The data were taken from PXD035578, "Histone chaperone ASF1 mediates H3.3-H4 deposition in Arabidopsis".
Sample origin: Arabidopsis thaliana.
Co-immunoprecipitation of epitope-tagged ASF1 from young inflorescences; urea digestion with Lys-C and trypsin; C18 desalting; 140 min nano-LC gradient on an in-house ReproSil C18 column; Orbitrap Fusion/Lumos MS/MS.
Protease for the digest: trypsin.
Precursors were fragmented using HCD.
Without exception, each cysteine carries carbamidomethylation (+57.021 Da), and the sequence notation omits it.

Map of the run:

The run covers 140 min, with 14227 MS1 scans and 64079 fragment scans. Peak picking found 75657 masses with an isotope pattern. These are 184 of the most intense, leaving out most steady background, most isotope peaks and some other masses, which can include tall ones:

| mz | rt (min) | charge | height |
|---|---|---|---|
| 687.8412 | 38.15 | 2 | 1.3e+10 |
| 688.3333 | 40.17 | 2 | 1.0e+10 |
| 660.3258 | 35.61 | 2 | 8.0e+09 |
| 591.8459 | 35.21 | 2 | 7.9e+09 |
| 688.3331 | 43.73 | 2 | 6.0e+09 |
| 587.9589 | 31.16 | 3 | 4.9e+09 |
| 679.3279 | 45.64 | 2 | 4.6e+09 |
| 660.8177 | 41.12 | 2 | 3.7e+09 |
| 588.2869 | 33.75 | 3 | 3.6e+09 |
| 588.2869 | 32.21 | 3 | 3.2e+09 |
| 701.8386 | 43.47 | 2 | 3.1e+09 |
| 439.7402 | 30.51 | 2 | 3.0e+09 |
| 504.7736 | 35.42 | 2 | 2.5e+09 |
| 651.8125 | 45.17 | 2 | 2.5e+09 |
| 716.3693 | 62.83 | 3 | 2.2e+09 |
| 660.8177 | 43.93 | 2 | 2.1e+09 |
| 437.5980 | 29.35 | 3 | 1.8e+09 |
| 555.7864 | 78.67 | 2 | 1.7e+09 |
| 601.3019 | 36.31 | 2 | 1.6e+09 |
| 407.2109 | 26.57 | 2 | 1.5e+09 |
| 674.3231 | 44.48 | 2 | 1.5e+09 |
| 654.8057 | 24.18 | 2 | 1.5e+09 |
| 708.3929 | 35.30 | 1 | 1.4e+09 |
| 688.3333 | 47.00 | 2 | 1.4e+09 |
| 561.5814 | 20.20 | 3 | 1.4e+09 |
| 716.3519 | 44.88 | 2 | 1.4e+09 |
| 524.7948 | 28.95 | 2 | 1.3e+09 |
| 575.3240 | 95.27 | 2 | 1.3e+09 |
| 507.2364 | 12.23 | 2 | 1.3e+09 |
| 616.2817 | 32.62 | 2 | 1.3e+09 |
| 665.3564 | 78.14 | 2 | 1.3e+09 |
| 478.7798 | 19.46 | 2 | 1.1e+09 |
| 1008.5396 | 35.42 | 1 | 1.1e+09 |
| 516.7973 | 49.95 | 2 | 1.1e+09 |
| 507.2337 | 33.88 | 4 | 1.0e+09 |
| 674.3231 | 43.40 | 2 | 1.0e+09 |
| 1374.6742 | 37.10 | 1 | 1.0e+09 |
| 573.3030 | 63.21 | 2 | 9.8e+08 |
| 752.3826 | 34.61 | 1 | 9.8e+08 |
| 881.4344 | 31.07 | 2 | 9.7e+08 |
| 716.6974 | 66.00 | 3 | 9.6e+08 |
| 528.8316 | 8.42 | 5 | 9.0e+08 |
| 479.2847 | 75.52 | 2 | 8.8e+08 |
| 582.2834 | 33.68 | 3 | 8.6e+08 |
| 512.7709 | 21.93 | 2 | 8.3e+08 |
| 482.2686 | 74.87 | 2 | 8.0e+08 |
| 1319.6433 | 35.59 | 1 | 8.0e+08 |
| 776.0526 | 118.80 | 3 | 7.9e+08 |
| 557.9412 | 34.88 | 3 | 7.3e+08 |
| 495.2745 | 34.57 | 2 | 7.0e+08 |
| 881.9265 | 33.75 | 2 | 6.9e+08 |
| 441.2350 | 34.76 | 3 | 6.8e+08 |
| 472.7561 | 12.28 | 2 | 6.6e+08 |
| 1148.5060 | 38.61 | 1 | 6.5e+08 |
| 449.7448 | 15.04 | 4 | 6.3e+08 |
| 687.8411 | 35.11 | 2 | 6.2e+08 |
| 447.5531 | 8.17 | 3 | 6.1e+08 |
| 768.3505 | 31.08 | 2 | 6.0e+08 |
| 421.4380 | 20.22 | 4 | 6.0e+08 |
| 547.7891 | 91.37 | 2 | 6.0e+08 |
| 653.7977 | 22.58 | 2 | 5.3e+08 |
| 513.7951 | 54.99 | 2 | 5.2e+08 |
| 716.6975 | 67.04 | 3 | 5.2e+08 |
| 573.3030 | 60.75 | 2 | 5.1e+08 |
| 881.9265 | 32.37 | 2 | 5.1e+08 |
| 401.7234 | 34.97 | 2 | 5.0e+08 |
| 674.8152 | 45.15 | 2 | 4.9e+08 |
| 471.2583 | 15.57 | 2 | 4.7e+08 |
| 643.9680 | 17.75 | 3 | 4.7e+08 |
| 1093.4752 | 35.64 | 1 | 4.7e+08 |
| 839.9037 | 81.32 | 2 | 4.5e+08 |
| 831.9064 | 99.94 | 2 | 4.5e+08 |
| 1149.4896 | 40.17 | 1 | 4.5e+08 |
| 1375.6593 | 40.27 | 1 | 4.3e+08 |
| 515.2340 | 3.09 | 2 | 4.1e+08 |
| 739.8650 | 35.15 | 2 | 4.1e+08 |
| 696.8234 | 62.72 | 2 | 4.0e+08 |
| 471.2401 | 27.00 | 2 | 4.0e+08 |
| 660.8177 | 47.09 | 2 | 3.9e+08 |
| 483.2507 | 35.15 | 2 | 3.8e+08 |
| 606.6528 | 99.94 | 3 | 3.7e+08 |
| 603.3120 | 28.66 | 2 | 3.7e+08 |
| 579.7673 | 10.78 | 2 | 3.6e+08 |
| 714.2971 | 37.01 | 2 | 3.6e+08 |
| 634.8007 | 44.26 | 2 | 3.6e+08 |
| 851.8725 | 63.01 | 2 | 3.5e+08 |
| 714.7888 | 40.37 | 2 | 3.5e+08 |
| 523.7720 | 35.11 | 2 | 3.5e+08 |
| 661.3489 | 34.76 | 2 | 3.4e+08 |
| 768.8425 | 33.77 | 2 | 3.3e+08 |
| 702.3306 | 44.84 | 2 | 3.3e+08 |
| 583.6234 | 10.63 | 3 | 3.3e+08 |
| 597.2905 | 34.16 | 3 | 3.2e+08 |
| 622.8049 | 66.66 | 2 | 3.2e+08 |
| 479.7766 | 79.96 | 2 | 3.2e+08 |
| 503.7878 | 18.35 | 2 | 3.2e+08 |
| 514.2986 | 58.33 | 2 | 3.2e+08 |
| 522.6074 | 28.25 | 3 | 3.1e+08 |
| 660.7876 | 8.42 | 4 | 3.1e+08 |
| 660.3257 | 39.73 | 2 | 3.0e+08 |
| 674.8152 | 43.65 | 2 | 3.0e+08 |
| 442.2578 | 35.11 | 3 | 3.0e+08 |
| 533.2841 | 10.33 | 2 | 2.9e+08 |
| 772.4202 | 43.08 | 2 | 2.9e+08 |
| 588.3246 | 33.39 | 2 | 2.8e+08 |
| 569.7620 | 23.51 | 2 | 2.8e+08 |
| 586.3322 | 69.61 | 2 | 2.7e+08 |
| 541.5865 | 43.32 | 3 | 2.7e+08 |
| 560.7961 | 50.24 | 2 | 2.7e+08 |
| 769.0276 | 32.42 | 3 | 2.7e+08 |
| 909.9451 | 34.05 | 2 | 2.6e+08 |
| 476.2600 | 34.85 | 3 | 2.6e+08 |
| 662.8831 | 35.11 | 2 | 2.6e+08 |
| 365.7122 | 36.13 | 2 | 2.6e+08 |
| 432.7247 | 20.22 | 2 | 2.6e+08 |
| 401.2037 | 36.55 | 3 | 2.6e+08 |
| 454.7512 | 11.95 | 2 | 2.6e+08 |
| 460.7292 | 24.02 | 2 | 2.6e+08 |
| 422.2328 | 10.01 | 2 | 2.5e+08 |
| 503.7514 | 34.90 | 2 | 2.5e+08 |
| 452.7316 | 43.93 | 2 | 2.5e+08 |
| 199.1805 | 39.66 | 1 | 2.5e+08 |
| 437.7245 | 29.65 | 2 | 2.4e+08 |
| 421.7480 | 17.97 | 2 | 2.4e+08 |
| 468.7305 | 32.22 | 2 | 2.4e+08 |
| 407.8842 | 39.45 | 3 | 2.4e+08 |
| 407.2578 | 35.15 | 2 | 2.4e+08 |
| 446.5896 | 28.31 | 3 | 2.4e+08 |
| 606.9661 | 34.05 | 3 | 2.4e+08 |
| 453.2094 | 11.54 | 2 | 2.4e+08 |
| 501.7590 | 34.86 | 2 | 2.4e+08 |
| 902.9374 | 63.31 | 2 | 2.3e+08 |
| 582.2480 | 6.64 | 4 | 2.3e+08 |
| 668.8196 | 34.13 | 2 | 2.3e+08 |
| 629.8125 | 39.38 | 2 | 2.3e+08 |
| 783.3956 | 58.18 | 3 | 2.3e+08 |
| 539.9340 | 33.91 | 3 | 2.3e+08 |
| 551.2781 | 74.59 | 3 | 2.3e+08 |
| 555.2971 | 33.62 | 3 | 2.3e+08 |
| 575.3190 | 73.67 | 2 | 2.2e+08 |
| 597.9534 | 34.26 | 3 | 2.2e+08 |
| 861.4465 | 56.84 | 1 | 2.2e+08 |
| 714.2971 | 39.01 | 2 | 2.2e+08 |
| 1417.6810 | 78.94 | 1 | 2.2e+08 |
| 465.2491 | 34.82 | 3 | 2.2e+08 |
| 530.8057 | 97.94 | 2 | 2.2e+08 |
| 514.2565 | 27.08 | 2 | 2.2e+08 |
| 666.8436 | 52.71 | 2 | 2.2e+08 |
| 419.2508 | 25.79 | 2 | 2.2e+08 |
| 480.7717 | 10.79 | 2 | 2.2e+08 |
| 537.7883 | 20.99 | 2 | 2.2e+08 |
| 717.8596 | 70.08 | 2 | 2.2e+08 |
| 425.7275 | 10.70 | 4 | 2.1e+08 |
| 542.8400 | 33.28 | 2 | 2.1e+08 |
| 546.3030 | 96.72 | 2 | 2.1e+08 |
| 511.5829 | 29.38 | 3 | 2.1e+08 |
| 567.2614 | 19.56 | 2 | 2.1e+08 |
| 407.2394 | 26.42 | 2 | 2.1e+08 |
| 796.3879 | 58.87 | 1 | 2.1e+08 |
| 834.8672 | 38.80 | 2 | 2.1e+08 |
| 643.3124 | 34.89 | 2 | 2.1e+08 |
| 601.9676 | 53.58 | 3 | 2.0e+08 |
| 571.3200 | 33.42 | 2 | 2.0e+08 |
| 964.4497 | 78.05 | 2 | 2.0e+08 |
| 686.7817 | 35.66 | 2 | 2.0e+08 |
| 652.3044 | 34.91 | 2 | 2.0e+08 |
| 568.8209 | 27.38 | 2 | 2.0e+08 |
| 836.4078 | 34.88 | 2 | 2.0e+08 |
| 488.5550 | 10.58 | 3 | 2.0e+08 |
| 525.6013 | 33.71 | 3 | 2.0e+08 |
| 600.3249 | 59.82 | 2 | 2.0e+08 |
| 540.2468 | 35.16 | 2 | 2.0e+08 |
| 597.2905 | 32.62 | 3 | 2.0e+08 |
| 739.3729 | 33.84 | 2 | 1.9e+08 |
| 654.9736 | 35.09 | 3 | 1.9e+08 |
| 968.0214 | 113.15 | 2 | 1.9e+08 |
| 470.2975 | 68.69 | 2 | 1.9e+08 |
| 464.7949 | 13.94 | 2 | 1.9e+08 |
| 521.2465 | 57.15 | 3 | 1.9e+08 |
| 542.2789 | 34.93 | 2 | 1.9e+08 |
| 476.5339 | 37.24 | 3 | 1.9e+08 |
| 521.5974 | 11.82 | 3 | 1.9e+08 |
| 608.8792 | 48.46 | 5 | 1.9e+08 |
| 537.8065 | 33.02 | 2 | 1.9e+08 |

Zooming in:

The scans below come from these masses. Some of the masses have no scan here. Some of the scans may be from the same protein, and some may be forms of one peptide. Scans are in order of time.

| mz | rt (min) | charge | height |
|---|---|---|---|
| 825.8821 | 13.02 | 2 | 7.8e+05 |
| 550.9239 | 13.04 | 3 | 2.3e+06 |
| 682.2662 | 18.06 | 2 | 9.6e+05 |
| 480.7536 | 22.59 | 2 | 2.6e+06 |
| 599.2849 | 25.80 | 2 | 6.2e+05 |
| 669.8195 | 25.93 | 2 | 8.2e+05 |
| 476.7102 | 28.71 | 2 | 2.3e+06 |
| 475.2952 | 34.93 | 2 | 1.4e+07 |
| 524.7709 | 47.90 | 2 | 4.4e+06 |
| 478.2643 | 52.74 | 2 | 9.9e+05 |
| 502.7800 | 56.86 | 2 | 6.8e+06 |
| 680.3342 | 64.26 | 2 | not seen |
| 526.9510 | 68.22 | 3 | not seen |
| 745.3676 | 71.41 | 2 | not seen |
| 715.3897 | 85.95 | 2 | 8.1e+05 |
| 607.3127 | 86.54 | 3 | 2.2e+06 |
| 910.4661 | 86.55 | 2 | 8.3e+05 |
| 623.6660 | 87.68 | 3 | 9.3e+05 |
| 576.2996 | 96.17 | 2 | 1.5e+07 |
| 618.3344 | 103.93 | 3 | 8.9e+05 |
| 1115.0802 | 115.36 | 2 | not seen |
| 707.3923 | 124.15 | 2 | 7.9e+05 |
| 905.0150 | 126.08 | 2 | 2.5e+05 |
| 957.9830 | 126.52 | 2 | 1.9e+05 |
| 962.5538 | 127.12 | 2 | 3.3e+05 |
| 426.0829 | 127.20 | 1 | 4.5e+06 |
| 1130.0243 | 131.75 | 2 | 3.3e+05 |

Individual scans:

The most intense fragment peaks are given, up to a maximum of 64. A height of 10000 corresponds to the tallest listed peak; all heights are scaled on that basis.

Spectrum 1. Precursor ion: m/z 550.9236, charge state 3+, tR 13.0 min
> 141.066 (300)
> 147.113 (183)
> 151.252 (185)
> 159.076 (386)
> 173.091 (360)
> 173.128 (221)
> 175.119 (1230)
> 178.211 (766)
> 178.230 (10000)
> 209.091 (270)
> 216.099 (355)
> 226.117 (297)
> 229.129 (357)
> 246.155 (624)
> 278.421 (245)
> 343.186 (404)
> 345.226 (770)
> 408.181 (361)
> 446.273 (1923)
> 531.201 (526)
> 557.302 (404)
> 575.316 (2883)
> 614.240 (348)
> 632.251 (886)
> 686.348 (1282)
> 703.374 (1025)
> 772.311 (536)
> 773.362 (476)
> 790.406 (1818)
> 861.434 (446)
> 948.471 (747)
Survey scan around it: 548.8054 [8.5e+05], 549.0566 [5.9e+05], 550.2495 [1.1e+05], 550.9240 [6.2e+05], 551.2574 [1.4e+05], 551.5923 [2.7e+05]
Peak identities:
ion	m/z
y1 +R	175.12
y2 +A	246.16
y3 +V	345.23
y4 +T	446.27
y5 +E	575.32
y6 +Q	703.37
y7 +S	790.41
y8 +A	861.43
y9 +S	948.47
b5	531.20
b6 +T	632.25
y2-NH3	229.13
y5-H2O	557.30
y6-NH3	686.35
y6-H2O²⁺	343.19
b2-H2O	226.12
b6-H2O	614.24
b8-H2O	772.31
AS-H2O internal	141.07
AS internal	159.08
TA internal	173.09
SQ internal	216.10
Candidates:
- DKDGDTASASQETVAR, probability 99%
Source protein: 26S proteasome non-ATPase regulatory subunit 4 homolog (RPN10, P55034)

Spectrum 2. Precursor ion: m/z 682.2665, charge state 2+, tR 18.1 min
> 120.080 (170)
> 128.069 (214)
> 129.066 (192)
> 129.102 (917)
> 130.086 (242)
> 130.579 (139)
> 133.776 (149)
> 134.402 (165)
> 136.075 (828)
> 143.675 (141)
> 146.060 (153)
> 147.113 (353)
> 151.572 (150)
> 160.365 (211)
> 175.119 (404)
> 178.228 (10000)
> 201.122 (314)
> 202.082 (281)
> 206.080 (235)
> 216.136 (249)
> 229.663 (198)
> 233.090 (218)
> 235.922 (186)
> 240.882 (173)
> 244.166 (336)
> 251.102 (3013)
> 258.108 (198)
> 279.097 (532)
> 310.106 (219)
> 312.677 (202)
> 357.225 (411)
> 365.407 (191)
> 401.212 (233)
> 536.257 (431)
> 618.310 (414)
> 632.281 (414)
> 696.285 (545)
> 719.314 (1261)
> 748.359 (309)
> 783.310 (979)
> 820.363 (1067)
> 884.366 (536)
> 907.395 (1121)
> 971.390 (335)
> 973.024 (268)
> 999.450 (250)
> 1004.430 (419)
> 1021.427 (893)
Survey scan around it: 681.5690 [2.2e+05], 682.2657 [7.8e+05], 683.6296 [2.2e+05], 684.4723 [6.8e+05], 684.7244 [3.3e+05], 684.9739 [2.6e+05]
Peak identities:
ion	m/z
y1 +R	175.12
y5	696.29
y6 +S	783.31
y7 +T	884.37
y8 +S	971.39
b2 +DY	279.10
y3-CH4SO	357.23
y5-CH4SO	632.28
y6-CH4SO	719.31
y7-CH4SO	820.36
y8-CH4SO	907.40
a2	251.10
Y immonium	136.08
Candidates:
- DYNSTSCDM(ox)VR, probability 99%
Source protein: PWWP domain-containing protein 6 (PDP6, Q9LK91)

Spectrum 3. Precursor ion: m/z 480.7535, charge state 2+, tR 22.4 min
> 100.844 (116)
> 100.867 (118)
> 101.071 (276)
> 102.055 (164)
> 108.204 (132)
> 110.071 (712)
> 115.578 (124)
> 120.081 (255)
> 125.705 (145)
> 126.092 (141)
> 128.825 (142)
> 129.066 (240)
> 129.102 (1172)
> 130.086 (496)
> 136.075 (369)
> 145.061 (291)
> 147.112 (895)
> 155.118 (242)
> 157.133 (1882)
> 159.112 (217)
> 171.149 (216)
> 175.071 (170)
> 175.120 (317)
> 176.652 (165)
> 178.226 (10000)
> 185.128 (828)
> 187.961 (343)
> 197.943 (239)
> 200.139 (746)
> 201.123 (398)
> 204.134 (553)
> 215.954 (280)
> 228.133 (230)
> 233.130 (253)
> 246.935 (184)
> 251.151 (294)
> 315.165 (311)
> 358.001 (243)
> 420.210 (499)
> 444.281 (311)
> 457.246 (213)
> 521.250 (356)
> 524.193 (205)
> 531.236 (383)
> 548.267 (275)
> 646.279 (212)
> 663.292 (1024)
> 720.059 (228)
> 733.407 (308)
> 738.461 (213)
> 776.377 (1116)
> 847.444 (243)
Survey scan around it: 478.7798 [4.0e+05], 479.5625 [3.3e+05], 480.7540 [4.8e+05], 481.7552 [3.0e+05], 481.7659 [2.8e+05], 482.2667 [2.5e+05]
Peak identities:
ion	m/z
y1 +K	147.11
y2 +G	204.13
y4 +SE	420.21
y5 +Q	548.27
y6 +D	663.29
y7 +L	776.38
b2 +AL	185.13
y1-H2O	129.10
y1-NH3	130.09
y3-H2O	315.17
y5-NH3	531.24
a2	157.13
Q immonium	101.07
E immonium	102.06
Candidates:
- ALLDQSEGK, probability 99%
Source protein: PWWP domain-containing protein 6 (PDP6, Q9LK91)

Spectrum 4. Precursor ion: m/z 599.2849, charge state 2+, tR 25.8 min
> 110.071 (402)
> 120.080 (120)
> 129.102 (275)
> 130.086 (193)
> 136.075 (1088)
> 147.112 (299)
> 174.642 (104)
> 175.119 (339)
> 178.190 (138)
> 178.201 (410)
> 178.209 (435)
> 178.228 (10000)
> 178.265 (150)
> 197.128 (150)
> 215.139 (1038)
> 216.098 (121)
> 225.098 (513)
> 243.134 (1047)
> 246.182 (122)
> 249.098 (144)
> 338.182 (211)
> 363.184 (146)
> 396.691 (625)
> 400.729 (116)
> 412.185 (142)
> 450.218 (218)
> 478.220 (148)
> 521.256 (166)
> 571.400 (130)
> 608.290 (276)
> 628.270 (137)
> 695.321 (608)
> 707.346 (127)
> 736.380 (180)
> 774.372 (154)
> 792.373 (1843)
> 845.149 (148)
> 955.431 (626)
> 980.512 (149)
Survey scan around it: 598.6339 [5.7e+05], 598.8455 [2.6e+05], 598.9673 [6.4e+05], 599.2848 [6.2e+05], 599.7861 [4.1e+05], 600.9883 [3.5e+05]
Peak identities:
ion	m/z
y1 +K	147.11
y3 +SE	363.18
y4 +S	450.22
y5 +A	521.26
y6 +S	608.29
y7 +S	695.32
y8 +P	792.37
y8²⁺	396.69
y9 +Y	955.43
y9²⁺	478.22
b2 +LE	243.13
y1-H2O	129.10
y1-NH3	130.09
y8-H2O	774.37
a2	215.14
Y immonium	136.08
Candidates:
- LEYPSSASSEK, probability 99%
Source protein: PWWP domain-containing protein 6 (PDP6, Q9LK91)

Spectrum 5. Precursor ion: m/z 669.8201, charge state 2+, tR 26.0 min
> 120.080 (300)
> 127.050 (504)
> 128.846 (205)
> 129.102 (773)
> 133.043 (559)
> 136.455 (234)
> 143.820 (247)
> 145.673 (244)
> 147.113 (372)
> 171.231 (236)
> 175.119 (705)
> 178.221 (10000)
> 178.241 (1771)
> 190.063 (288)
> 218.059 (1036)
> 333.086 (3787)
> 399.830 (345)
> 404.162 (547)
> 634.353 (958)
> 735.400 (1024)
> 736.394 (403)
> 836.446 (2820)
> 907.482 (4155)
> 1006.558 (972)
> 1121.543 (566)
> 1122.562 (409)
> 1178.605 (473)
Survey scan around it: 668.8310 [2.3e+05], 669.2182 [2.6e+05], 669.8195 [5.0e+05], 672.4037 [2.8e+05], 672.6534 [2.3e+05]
Peak identities:
ion	m/z
y1 +R	175.12
y6	634.35
y7 +T	735.40
y8 +T	836.45
y9 +A	907.48
y10 +V	1006.56
y12 +GD	1178.61
b2 +CG	218.06
b3 +D	333.09
a1	133.04
a2	190.06
Candidates:
- CGDVATTGSTTLR, probability 99%
Source protein: PWWP domain-containing protein 6 (PDP6, Q9LK91)

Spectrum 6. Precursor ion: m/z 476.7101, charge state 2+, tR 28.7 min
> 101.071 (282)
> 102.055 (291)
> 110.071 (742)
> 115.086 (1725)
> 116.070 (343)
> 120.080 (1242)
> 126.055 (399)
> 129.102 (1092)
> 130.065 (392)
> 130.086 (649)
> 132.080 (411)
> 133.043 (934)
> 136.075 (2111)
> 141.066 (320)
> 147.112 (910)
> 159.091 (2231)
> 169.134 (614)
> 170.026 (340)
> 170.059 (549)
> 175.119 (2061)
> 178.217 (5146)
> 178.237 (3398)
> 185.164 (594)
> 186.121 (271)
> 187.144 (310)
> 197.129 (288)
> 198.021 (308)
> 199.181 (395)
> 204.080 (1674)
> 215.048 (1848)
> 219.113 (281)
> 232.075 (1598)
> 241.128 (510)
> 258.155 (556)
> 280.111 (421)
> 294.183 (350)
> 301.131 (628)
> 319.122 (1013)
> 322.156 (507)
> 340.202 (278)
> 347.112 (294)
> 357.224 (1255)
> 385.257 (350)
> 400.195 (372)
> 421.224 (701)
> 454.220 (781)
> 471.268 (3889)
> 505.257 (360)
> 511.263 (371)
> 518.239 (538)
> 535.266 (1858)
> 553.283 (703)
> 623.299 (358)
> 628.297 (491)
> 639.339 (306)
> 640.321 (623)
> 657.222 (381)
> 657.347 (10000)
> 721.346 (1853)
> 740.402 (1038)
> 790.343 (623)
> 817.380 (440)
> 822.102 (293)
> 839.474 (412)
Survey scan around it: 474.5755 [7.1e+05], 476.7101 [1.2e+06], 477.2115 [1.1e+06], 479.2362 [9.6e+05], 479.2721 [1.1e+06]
Peak identities:
ion	m/z
y1 +R	175.12
y2 +M(ox)	322.16
y3 +V	421.22
y4 +N	535.27
y5 +W	721.35
b2 +AC	232.08
y2-CH4SO	258.16
y3-CH4SO	357.22
y4-CH4SO	471.27
y4-NH3	518.24
y5-CH4SO	657.35
y6-CH4SO	817.38
a2	204.08
C(cam) immonium	133.04
W immonium	159.09
Candidates:
- ACWNVM(ox)R, probability 99%
Source protein: Subtilisin-like protease SBT3.13 (SBT3.13, Q8GUK4)

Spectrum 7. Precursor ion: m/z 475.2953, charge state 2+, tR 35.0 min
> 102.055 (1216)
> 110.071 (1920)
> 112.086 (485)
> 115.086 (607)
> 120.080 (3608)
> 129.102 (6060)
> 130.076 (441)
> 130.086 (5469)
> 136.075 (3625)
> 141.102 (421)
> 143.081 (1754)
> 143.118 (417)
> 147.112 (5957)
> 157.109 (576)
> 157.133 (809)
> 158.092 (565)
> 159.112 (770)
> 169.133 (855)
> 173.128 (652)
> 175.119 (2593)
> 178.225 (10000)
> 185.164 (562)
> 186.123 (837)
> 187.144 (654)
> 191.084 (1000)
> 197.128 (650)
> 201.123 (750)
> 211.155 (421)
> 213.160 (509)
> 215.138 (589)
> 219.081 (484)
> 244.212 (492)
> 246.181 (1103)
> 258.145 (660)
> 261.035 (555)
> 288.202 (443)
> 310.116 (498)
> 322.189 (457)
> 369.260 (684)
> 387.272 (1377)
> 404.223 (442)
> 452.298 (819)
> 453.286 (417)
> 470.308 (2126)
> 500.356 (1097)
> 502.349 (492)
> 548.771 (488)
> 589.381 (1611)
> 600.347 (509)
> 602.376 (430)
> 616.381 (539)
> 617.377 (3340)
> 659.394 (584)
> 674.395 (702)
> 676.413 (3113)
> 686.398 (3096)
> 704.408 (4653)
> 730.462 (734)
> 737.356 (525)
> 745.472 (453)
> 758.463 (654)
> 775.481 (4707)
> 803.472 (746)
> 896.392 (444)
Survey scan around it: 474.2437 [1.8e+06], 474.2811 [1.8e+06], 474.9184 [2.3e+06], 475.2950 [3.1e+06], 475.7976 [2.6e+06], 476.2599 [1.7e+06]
Peak identities:
ion	m/z
y1 +K	147.11
y2 +V	246.18
b3 +RVL	369.26
b4 +T	470.31
b5 +F	617.38
b6 +S	704.41
b7 +V	803.47
y1-H2O	129.10
y1-NH3	130.09
b4-H2O	452.30
b4-NH3	453.29
b5-NH3	600.35
b6-H2O	686.40
a5	589.38
a6	676.41
a7	775.48
VL-CO internal	185.16
LT-CO internal	187.14
LT-H2O internal	197.13
VL internal	213.16
LT internal	215.14
R-NH3 immonium	112.09
F immonium	120.08
Candidates:
- RVLTFSVK, probability 99%
Source protein: Subtilisin-like protease SBT3.13 (SBT3.13, Q8GUK4) (or a close relative)

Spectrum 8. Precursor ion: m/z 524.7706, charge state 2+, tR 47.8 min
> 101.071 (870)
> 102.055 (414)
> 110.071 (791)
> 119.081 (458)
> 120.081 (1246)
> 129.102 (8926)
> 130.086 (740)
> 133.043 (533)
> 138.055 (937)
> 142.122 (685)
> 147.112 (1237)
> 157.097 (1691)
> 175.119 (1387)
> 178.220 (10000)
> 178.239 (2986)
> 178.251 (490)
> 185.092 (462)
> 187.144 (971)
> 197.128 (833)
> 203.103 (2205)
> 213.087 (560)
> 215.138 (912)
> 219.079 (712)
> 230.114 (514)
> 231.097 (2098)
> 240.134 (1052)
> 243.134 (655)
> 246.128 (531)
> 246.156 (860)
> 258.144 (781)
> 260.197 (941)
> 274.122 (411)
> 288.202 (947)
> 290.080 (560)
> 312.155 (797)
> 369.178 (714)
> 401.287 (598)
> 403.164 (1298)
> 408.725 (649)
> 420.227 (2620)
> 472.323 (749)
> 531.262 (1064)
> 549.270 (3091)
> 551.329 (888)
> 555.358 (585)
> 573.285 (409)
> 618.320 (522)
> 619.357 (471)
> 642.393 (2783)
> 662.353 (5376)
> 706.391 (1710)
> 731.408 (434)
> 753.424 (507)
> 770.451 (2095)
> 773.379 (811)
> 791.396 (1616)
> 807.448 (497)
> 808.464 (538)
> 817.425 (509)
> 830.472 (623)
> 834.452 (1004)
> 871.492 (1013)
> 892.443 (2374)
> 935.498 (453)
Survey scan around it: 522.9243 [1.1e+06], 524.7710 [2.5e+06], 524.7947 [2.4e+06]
Peak identities:
ion	m/z
y1 +K	147.11
y2 +L	260.20
y3 +C	420.23
y4 +E	549.27
y5 +I	662.35
y6 +E	791.40
y7 +T	892.44
b2 +GV	157.10
b3 +T	258.14
y1-NH3	130.09
y4-H2O	531.26
y6-H2O	773.38
b3-H2O	240.13
b4-H2O	369.18
a2	129.10
IEC internal	403.16
E immonium	102.06
C(cam) immonium	133.04
Candidates:
- GVTEIECLK, probability 99%
Source protein: PWWP domain-containing protein 6 (PDP6, Q9LK91)
Further peaks fit a co-eluting peptide: LTQSM(ox)AIIR/2 at m/z 524.79, with y1 175.12, b2 215.14, y2 288.20, y3 401.29, y4 472.32, y5 619.36, y6 706.39, y7 834.45, y8 935.50

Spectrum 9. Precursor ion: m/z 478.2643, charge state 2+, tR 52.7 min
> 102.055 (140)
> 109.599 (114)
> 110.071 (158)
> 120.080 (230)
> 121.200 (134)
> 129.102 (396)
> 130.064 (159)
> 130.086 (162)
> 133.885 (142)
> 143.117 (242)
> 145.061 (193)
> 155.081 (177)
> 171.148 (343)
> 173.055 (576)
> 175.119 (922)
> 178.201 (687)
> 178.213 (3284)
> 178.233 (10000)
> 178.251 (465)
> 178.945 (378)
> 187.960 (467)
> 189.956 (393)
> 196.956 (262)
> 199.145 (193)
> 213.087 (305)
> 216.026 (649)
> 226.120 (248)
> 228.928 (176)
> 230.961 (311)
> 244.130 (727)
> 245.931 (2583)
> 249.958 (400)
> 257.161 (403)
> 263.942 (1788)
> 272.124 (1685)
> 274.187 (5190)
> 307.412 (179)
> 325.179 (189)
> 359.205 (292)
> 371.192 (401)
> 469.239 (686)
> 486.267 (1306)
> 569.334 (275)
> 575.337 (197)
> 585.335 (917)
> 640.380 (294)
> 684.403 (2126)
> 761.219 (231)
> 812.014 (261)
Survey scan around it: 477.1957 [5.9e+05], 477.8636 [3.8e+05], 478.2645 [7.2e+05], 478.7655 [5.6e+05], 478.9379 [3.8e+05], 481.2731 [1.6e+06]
Peak identities:
ion	m/z
y1 +R	175.12
y2 +V	274.19
y4 +PD	486.27
y5 +V	585.34
y6 +V	684.40
b2 +DG	173.06
b3 +V	272.12
b4 +V	371.19
y2-NH3	257.16
y4-NH3	469.24
a2	145.06
a3	244.13
Candidates:
- DGVVVPDVR, probability 99%
Source protein: PWWP domain-containing protein 6 (PDP6, Q9LK91)

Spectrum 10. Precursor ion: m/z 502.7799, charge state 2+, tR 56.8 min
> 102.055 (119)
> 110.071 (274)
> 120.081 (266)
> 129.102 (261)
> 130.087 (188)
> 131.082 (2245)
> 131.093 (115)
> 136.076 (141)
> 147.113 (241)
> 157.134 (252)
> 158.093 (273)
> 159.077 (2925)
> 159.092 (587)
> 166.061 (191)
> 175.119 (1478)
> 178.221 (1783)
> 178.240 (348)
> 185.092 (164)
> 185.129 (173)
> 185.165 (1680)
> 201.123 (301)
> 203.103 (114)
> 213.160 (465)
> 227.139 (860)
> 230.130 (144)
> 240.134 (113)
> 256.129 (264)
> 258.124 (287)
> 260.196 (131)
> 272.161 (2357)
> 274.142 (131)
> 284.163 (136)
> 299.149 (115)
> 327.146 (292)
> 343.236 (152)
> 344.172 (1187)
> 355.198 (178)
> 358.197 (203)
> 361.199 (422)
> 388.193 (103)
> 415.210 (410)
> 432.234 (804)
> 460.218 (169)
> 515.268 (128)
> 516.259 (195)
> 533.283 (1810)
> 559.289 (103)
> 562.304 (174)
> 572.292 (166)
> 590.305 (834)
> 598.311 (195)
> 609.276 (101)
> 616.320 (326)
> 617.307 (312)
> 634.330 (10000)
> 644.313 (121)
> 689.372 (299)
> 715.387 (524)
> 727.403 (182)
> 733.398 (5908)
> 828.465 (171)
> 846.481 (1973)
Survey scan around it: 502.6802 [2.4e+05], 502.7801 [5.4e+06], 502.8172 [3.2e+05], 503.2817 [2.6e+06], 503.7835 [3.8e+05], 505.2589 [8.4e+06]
Peak identities:
ion	m/z
y1 +R	175.12
y2 +W	361.20
y3 +A	432.23
y4 +T	533.28
y5 +T	634.33
y6 +V	733.40
y7 +L	846.48
b2 +SA	159.08
b3 +L	272.16
y1-NH3	158.09
y2-NH3	344.17
y3-NH3	415.21
y4-H2O	515.27
y4-NH3	516.26
y5-H2O	616.32
y5-NH3	617.31
y6-H2O	715.39
y6-H2O²⁺	358.20
y7-H2O	828.47
a2	131.08
AL-CO internal	157.13
TT-H2O internal	185.09
AL internal	185.13
LV-CO internal	185.17
VT internal	201.12
TT internal	203.10
LV internal	213.16
AW-CO internal	230.13
TTA-H2O internal	256.13
AW internal	258.12
TTA internal	274.14
TTAW internal	460.22
W immonium	159.09
Candidates:
- SALVTTAWR, probability 90%
- SAIVTTAWR, probability 5%
Source protein: Subtilisin-like protease SBT3.13 (SBT3.13, Q8GUK4) (or a close relative)

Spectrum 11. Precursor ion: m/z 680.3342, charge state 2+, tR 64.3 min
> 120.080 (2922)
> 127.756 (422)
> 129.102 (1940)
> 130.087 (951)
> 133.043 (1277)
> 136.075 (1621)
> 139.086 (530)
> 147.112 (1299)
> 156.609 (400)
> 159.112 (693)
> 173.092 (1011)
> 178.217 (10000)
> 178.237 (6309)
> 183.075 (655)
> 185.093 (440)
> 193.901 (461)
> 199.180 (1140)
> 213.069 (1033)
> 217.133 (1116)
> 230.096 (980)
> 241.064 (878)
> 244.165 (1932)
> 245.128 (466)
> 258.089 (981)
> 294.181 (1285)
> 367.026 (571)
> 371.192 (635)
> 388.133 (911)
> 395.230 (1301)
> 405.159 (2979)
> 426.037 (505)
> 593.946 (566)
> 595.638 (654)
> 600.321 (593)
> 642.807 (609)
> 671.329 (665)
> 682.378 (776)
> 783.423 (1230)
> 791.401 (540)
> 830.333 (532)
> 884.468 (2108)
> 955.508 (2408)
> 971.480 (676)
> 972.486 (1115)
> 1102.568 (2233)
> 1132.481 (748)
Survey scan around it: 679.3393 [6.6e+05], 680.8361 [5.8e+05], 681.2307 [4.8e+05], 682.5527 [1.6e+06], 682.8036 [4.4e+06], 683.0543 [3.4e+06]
Peak identities:
ion	m/z
y1 +K	147.11
y2 +F	294.18
y3 +T	395.23
y6 +STV	682.38
y7 +T	783.42
y8 +T	884.47
y9 +A	955.51
y10 +F	1102.57
y11²⁺ +P	600.32
b2 +CP	258.09
b3 +F	405.16
y1-H2O	129.10
y1-NH3	130.09
a1	133.04
a2	230.10
p-H2O²⁺	671.33
F immonium	120.08
Candidates:
- CPFATTSTVTFK, probability 99%
Source protein: PWWP domain-containing protein 6 (PDP6, Q9LK91)

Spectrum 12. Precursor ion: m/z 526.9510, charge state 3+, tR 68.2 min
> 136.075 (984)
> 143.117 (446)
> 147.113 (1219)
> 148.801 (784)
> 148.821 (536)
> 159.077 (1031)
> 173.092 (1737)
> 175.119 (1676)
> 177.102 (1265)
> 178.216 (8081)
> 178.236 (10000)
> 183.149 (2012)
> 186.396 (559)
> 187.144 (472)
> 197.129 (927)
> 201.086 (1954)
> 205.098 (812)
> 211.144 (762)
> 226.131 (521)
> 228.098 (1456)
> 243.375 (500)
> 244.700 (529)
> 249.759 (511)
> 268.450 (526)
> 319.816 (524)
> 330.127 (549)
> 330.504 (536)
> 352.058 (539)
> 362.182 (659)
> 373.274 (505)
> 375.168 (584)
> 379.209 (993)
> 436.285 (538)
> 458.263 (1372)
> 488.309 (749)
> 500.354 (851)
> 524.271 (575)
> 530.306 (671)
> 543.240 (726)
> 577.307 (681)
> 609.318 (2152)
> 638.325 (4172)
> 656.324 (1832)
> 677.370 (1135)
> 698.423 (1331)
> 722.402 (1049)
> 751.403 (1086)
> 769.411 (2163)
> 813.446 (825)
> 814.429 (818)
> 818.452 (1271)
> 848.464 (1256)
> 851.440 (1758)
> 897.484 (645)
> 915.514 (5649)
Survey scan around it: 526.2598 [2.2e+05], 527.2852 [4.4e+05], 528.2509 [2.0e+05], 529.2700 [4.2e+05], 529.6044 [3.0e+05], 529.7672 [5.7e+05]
Peak identities:
ion	m/z
y1 +K	147.11
y3²⁺ +LI	187.14
y4 +D	488.31
y7 +SKD	818.45
y8 +P	915.51
y8²⁺	458.26
b2 +TG	159.08
Candidates:
- TGFGSTLPSKDDLIK, probability 90%
Source protein: PWWP domain-containing protein 6 (PDP6, Q9LK91)

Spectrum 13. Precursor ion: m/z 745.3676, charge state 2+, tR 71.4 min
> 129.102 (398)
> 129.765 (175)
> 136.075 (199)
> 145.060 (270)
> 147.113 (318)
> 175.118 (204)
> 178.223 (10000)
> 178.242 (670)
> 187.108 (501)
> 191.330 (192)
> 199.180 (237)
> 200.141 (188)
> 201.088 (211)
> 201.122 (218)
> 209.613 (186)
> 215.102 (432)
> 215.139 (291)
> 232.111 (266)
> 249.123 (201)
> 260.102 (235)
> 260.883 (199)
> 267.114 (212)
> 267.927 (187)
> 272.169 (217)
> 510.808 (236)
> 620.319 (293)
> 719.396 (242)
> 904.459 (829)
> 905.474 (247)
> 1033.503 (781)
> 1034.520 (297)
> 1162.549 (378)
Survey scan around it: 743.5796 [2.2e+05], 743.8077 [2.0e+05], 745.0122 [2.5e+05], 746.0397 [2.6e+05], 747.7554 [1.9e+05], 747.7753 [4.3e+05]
Peak identities:
ion	m/z
y1 +R	175.12
y2 +P	272.17
y5 +SNF	620.32
y8 +GQV	904.46
y9 +E	1033.50
y10 +E	1162.55
b2 +DV	215.10
a2	187.11
Candidates:
- DVLEEGQVSNFPR, probability 99%
Source protein: AP-1 complex subunit gamma-1 (GAMMA-ADR, Q84K16)

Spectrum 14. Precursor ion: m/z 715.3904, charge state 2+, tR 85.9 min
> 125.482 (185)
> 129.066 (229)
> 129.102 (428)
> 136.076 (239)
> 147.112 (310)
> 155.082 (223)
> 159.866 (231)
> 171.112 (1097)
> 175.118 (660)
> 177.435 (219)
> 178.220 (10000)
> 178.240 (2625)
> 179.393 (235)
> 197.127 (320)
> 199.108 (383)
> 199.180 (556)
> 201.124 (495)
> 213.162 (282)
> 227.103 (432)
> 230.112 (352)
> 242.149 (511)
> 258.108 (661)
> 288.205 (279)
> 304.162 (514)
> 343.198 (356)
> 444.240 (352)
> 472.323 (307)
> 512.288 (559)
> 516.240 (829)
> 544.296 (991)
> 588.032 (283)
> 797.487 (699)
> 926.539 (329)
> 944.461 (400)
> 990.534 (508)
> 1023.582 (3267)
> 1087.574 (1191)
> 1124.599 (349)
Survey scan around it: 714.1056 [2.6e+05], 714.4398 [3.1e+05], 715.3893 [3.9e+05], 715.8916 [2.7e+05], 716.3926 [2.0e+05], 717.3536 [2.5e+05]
Peak identities:
ion	m/z
y1 +R	175.12
y2 +I	288.21
y4 +AL	472.32
y8	990.53
y9 +P	1087.57
y9²⁺	544.30
b2 +LG	171.11
b3 +A	242.15
b4 +T	343.20
y7-CH4SO	797.49
y9-CH4SO	1023.58
Candidates:
- LGATPEEM(ox)LALIR, probability 99%
Source protein: PWWP domain-containing protein 6 (PDP6, Q9LK91)

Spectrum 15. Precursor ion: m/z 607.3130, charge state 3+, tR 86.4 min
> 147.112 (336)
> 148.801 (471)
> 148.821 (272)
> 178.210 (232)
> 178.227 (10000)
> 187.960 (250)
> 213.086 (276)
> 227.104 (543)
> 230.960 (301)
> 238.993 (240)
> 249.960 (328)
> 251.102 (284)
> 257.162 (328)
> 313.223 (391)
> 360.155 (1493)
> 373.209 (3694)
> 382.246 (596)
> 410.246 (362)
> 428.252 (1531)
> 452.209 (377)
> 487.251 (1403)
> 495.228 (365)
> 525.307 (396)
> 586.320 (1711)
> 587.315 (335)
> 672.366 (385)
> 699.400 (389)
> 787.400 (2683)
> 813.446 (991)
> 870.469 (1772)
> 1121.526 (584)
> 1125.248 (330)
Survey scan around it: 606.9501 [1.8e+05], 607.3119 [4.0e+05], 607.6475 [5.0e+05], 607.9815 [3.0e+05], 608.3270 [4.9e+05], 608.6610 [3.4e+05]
Peak identities:
ion	m/z
y1 +K	147.11
y3 +PE	373.21
y4 +N	487.25
y5 +V	586.32
y6 +L	699.40
y8 +GG	813.45
y9 +G	870.47
b3 +KLA	313.22
b4 +D	428.25
b5 +P	525.31
b6 +F	672.37
b7 +D	787.40
b11	1121.53
DP internal	213.09
PE internal	227.10
DPF internal	360.16
Candidates:
- KLADPFDYGGGLVNPEK, probability 99%
Source protein: Subtilisin-like protease SBT3.13 (SBT3.13, Q8GUK4) (or a close relative)

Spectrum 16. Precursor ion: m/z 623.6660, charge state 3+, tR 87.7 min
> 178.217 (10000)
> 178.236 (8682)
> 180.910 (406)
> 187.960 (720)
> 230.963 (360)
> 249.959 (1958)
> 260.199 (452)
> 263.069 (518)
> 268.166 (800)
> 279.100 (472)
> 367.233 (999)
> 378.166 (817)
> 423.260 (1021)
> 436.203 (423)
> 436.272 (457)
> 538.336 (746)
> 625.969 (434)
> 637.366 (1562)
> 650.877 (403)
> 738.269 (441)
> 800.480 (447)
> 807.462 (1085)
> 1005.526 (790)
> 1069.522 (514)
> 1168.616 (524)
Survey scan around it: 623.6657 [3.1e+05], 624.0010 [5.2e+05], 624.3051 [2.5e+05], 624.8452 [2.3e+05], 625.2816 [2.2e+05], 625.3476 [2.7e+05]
Peak identities:
ion	m/z
y2 +IK	260.20
y3 +Y	423.26
y5 +VD	637.37
y7 +GI	807.46
y9 +DM(ox)	1069.52
b6	538.34
b8 +VY	800.48
y9-CH4SO	1005.53
Candidates:
- AAKPGLVYDM(ox)GIVDYIK, probability 90%
Source protein: Subtilisin-like protease SBT3.13 (SBT3.13, Q8GUK4)

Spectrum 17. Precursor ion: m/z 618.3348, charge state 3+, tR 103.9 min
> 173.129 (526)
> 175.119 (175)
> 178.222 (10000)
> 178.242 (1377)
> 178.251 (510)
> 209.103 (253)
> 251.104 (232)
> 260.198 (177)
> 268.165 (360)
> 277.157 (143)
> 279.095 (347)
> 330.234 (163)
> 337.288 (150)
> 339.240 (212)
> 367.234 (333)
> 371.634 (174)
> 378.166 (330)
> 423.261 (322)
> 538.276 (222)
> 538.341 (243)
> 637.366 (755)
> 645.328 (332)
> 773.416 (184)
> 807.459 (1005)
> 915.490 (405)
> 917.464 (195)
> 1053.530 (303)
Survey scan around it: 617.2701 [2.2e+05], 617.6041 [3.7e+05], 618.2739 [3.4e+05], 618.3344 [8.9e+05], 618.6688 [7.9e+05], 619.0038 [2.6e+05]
Compared with scan 16, the neutral mass is about 15.99 Da lighter. The peaks in common include that scan's b6, y2, y3, y5 and y7. Moved by the same mass: that scan's y9 to 1053.53.
Peak identities:
ion	m/z
y2 +IK	260.20
y3 +Y	423.26
y5 +VD	637.37
y7 +GI	807.46
y9 +DM	1053.53
b6	538.34
b9 +VYD	915.49
Candidates:
- AAKPGLVYDMGIVDYIK, probability 90%
Source protein: Subtilisin-like protease SBT3.13 (SBT3.13, Q8GUK4)

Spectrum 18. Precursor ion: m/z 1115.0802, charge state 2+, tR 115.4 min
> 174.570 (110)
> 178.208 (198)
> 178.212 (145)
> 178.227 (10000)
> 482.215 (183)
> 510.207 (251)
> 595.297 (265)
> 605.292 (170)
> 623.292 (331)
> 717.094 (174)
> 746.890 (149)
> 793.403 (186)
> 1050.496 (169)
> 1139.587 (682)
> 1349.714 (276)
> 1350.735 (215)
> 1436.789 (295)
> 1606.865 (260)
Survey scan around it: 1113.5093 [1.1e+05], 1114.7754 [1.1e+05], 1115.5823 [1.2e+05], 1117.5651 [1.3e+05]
Peak identities:
ion	m/z
y11	1139.59
y13 +PI	1349.71
y14 +S	1436.79
y16 +GL	1606.87
b4	510.21
b5 +L	623.29
b7 +GL	793.40
b5-H2O	605.29
a4	482.22
a5	595.30
Candidates:
- AWDHLGLSPIPTSFSSLSSVK, probability 90%
Source protein: Subtilisin-like protease SBT3.13 (SBT3.13, Q8GUK4)

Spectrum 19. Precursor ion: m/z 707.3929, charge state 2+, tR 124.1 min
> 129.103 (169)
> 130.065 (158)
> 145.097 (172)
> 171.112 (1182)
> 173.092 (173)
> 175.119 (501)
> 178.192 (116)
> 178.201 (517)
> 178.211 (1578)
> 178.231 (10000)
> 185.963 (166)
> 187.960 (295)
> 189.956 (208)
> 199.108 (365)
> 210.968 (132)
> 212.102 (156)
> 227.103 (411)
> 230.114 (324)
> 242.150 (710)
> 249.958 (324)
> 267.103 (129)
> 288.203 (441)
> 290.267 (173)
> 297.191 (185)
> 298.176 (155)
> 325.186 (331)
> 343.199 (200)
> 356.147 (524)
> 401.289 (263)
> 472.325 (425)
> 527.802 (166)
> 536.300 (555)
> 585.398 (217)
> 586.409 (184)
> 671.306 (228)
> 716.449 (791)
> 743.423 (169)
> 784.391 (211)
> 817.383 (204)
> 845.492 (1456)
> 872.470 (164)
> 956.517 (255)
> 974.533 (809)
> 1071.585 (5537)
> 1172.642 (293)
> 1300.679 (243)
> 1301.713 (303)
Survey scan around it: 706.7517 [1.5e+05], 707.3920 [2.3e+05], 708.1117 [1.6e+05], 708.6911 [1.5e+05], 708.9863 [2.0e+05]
Against scan 14, this peptide measures about 15.99 Da lighter. Recurring here: scan 14's b2, b3, b4, y1, y2 and y4. Moved by the same mass, divided by the ion's charge: scan 14's y8 to 974.53, y9 to 1071.59, y9²⁺ to 536.30.
Peak identities:
ion	m/z
y1 +R	175.12
y2 +I	288.20
y3 +L	401.29
y4 +A	472.33
y6 +ML	716.45
y7 +E	845.49
y8 +E	974.53
y9 +P	1071.59
y9²⁺	536.30
y10 +T	1172.64
b2 +LG	171.11
b3 +A	242.15
b4 +T	343.20
y8-H2O	956.52
b4-H2O	325.19
AT-CO internal	145.10
AT internal	173.09
TP internal	199.11
GAT-H2O internal	212.10
PE internal	227.10
GAT internal	230.11
PEE internal	356.15
PEEMLA internal	671.31
Candidates:
- LGATPEEMLALIR, probability 99%
Source protein: PWWP domain-containing protein 6 (PDP6, Q9LK91)

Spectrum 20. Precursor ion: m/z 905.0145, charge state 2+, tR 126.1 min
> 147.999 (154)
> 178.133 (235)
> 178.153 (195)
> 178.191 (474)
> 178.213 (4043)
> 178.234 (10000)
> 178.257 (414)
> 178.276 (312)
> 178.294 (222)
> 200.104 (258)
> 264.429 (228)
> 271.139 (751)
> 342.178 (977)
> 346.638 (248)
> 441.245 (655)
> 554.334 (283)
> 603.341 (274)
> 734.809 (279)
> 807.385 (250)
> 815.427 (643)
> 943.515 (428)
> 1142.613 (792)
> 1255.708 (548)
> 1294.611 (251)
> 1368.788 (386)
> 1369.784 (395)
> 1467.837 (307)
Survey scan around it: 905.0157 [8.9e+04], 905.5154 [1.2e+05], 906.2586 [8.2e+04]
Peak identities:
ion	m/z
y5	603.34
y7 +PD	815.43
y8 +K	943.52
y10 +AQ	1142.61
y11 +L	1255.71
y12 +I	1368.79
y13 +V	1467.84
b2 +(carb)-GV	200.10
b3 +A	271.14
b4 +A	342.18
b5 +V	441.25
b6 +I	554.33
y12 isotope	1369.78
Candidates:
- (carb)-GVAAVILAQKPDDLLSR, probability 80%
Source protein: Subtilisin-like protease SBT3.13 (SBT3.13, Q8GUK4), if the peptide is right

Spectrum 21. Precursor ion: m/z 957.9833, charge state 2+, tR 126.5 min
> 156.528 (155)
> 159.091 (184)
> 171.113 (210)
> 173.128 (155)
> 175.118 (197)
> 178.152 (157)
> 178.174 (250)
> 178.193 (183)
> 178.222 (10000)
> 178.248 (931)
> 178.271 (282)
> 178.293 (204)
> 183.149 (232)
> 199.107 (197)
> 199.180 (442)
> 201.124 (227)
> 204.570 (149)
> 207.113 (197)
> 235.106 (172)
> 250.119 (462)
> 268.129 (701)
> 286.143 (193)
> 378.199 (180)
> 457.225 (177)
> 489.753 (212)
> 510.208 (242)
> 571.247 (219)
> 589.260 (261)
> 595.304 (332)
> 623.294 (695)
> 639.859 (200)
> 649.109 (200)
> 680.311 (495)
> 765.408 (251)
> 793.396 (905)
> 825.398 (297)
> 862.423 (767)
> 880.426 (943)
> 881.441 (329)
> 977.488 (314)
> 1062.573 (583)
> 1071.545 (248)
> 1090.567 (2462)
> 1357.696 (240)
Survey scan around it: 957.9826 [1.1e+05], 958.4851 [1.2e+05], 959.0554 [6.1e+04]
Against scan 18, this peptide measures about 314.19 Da lighter. The peaks in common include scan 18's b4, b5 and b7. Moved by the same mass: scan 18's y11 to 825.40 (y8 here).
Peak identities:
ion	m/z
y8	825.40
b4	510.21
b5 +L	623.29
b6 +G	680.31
b7 +L	793.40
b8 +S	880.43
b9 +P	977.49
b10 +I	1090.57
y2-H2O	201.12
b8-H2O	862.42
b13-H2O	1357.70
a7	765.41
a10	1062.57
W immonium	159.09
Candidates:
- AWDHLGLSPIPTSFSSLS, probability 90%
Source protein: Subtilisin-like protease SBT3.13 (SBT3.13, Q8GUK4)

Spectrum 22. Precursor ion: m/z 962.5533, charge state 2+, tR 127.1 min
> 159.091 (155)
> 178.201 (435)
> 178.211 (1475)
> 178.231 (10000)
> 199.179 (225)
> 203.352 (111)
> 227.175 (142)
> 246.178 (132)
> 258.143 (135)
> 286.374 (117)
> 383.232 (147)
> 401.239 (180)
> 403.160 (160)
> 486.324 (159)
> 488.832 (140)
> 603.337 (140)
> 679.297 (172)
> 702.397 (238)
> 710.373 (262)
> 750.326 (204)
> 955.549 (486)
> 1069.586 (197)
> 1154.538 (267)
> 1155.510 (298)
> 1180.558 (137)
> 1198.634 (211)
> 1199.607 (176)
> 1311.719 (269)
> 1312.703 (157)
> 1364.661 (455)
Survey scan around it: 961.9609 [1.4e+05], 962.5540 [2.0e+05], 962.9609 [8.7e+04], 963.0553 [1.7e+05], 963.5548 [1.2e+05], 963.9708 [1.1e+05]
Peak identities:
ion	m/z
y2 +VK	246.18
y5 +LED	603.34
y6 +V	702.40
y9 +PGV	955.55
y10 +N	1069.59
y11 +E	1198.63
y12 +L	1311.72
b2 +II	227.18
b4 +SS	401.24
b4-H2O	383.23
a2	199.18
Candidates:
- IISSLVLENPGVVLEDVK, probability 90%
Source protein: PWWP domain-containing protein 6 (PDP6, Q9LK91)

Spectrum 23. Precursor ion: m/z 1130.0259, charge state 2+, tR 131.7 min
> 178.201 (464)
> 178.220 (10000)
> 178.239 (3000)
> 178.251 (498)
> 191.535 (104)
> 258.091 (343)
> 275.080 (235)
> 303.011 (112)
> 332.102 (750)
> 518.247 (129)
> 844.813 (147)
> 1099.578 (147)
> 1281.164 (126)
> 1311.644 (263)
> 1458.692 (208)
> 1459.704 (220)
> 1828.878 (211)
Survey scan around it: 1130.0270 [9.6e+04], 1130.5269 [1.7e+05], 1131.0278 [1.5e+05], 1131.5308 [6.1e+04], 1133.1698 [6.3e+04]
Peak identities:
ion	m/z
y11	1311.64
y15	1828.88
b2 +CN	275.08
b3 +G	332.10
Candidates:
- CNGVPCIFPDYEFGTEILK, probability 90%
Source protein: Subtilisin-like protease SBT3.13 (SBT3.13, Q8GUK4)

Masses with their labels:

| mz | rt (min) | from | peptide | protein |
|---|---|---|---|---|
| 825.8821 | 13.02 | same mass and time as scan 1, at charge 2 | DKDGDTASASQETVAR | RPN10 |
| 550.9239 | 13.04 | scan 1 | DKDGDTASASQETVAR | RPN10 |
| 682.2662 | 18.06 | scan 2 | DYNSTSCDM(ox)VR | PDP6 |
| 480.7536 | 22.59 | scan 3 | ALLDQSEGK | PDP6 |
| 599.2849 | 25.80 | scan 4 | LEYPSSASSEK | PDP6 |
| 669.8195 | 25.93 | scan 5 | CGDVATTGSTTLR | PDP6 |
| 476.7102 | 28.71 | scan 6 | ACWNVM(ox)R | SBT3.13 |
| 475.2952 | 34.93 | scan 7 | RVLTFSVK | SBT3.13 (or a close relative) |
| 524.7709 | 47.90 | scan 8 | GVTEIECLK | PDP6 |
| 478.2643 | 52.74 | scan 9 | DGVVVPDVR | PDP6 |
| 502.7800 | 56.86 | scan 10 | SALVTTAWR | SBT3.13 (or a close relative) |
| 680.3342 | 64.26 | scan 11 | CPFATTSTVTFK | PDP6 |
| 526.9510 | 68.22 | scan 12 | TGFGSTLPSKDDLIK | PDP6 |
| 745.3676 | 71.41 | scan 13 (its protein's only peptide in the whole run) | DVLEEGQVSNFPR | GAMMA-ADR (rests on one peptide) |
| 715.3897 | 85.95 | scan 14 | LGATPEEM(ox)LALIR | PDP6 |
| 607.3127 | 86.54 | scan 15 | KLADPFDYGGGLVNPEK | SBT3.13 (or a close relative) |
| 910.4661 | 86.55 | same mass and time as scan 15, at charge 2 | KLADPFDYGGGLVNPEK | SBT3.13 (or a close relative) |
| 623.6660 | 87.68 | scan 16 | AAKPGLVYDM(ox)GIVDYIK | SBT3.13 |
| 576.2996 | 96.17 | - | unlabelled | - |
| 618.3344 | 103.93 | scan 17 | AAKPGLVYDMGIVDYIK | SBT3.13 |
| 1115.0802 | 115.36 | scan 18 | AWDHLGLSPIPTSFSSLSSVK | SBT3.13 |
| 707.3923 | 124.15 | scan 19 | LGATPEEMLALIR | PDP6 |
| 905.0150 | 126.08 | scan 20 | (carb)-GVAAVILAQKPDDLLSR (uncertain) | SBT3.13, if the peptide is right |
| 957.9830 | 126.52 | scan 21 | AWDHLGLSPIPTSFSSLS | SBT3.13 |
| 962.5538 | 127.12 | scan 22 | IISSLVLENPGVVLEDVK | PDP6 |
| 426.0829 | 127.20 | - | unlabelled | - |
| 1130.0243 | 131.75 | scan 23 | CNGVPCIFPDYEFGTEILK | SBT3.13 |

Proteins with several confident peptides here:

- Scans 2, 3, 4, 5, 8, 9, 11, 12, 14, 19 and 22: 10 peptides of PWWP domain-containing protein 6 (PDP6, Q9LK91). These scans cover residues 177-185, 188-205, 275-287, 436-448, 459-469, 516-530, 573-595, 603-611 and 619-627 of its 652 residues.
- Scans 6, 7, 10, 15, 16, 17, 18, 21 and 23: 8 peptides of Subtilisin-like protease SBT3.13 (SBT3.13, Q8GUK4). These scans cover residues 124-144, 279-285, 455-473, 576-584, 600-633 and 722-729 of its 766 residues. 3 of the peptides could also come from a close relative. Scan 20 may belong here too.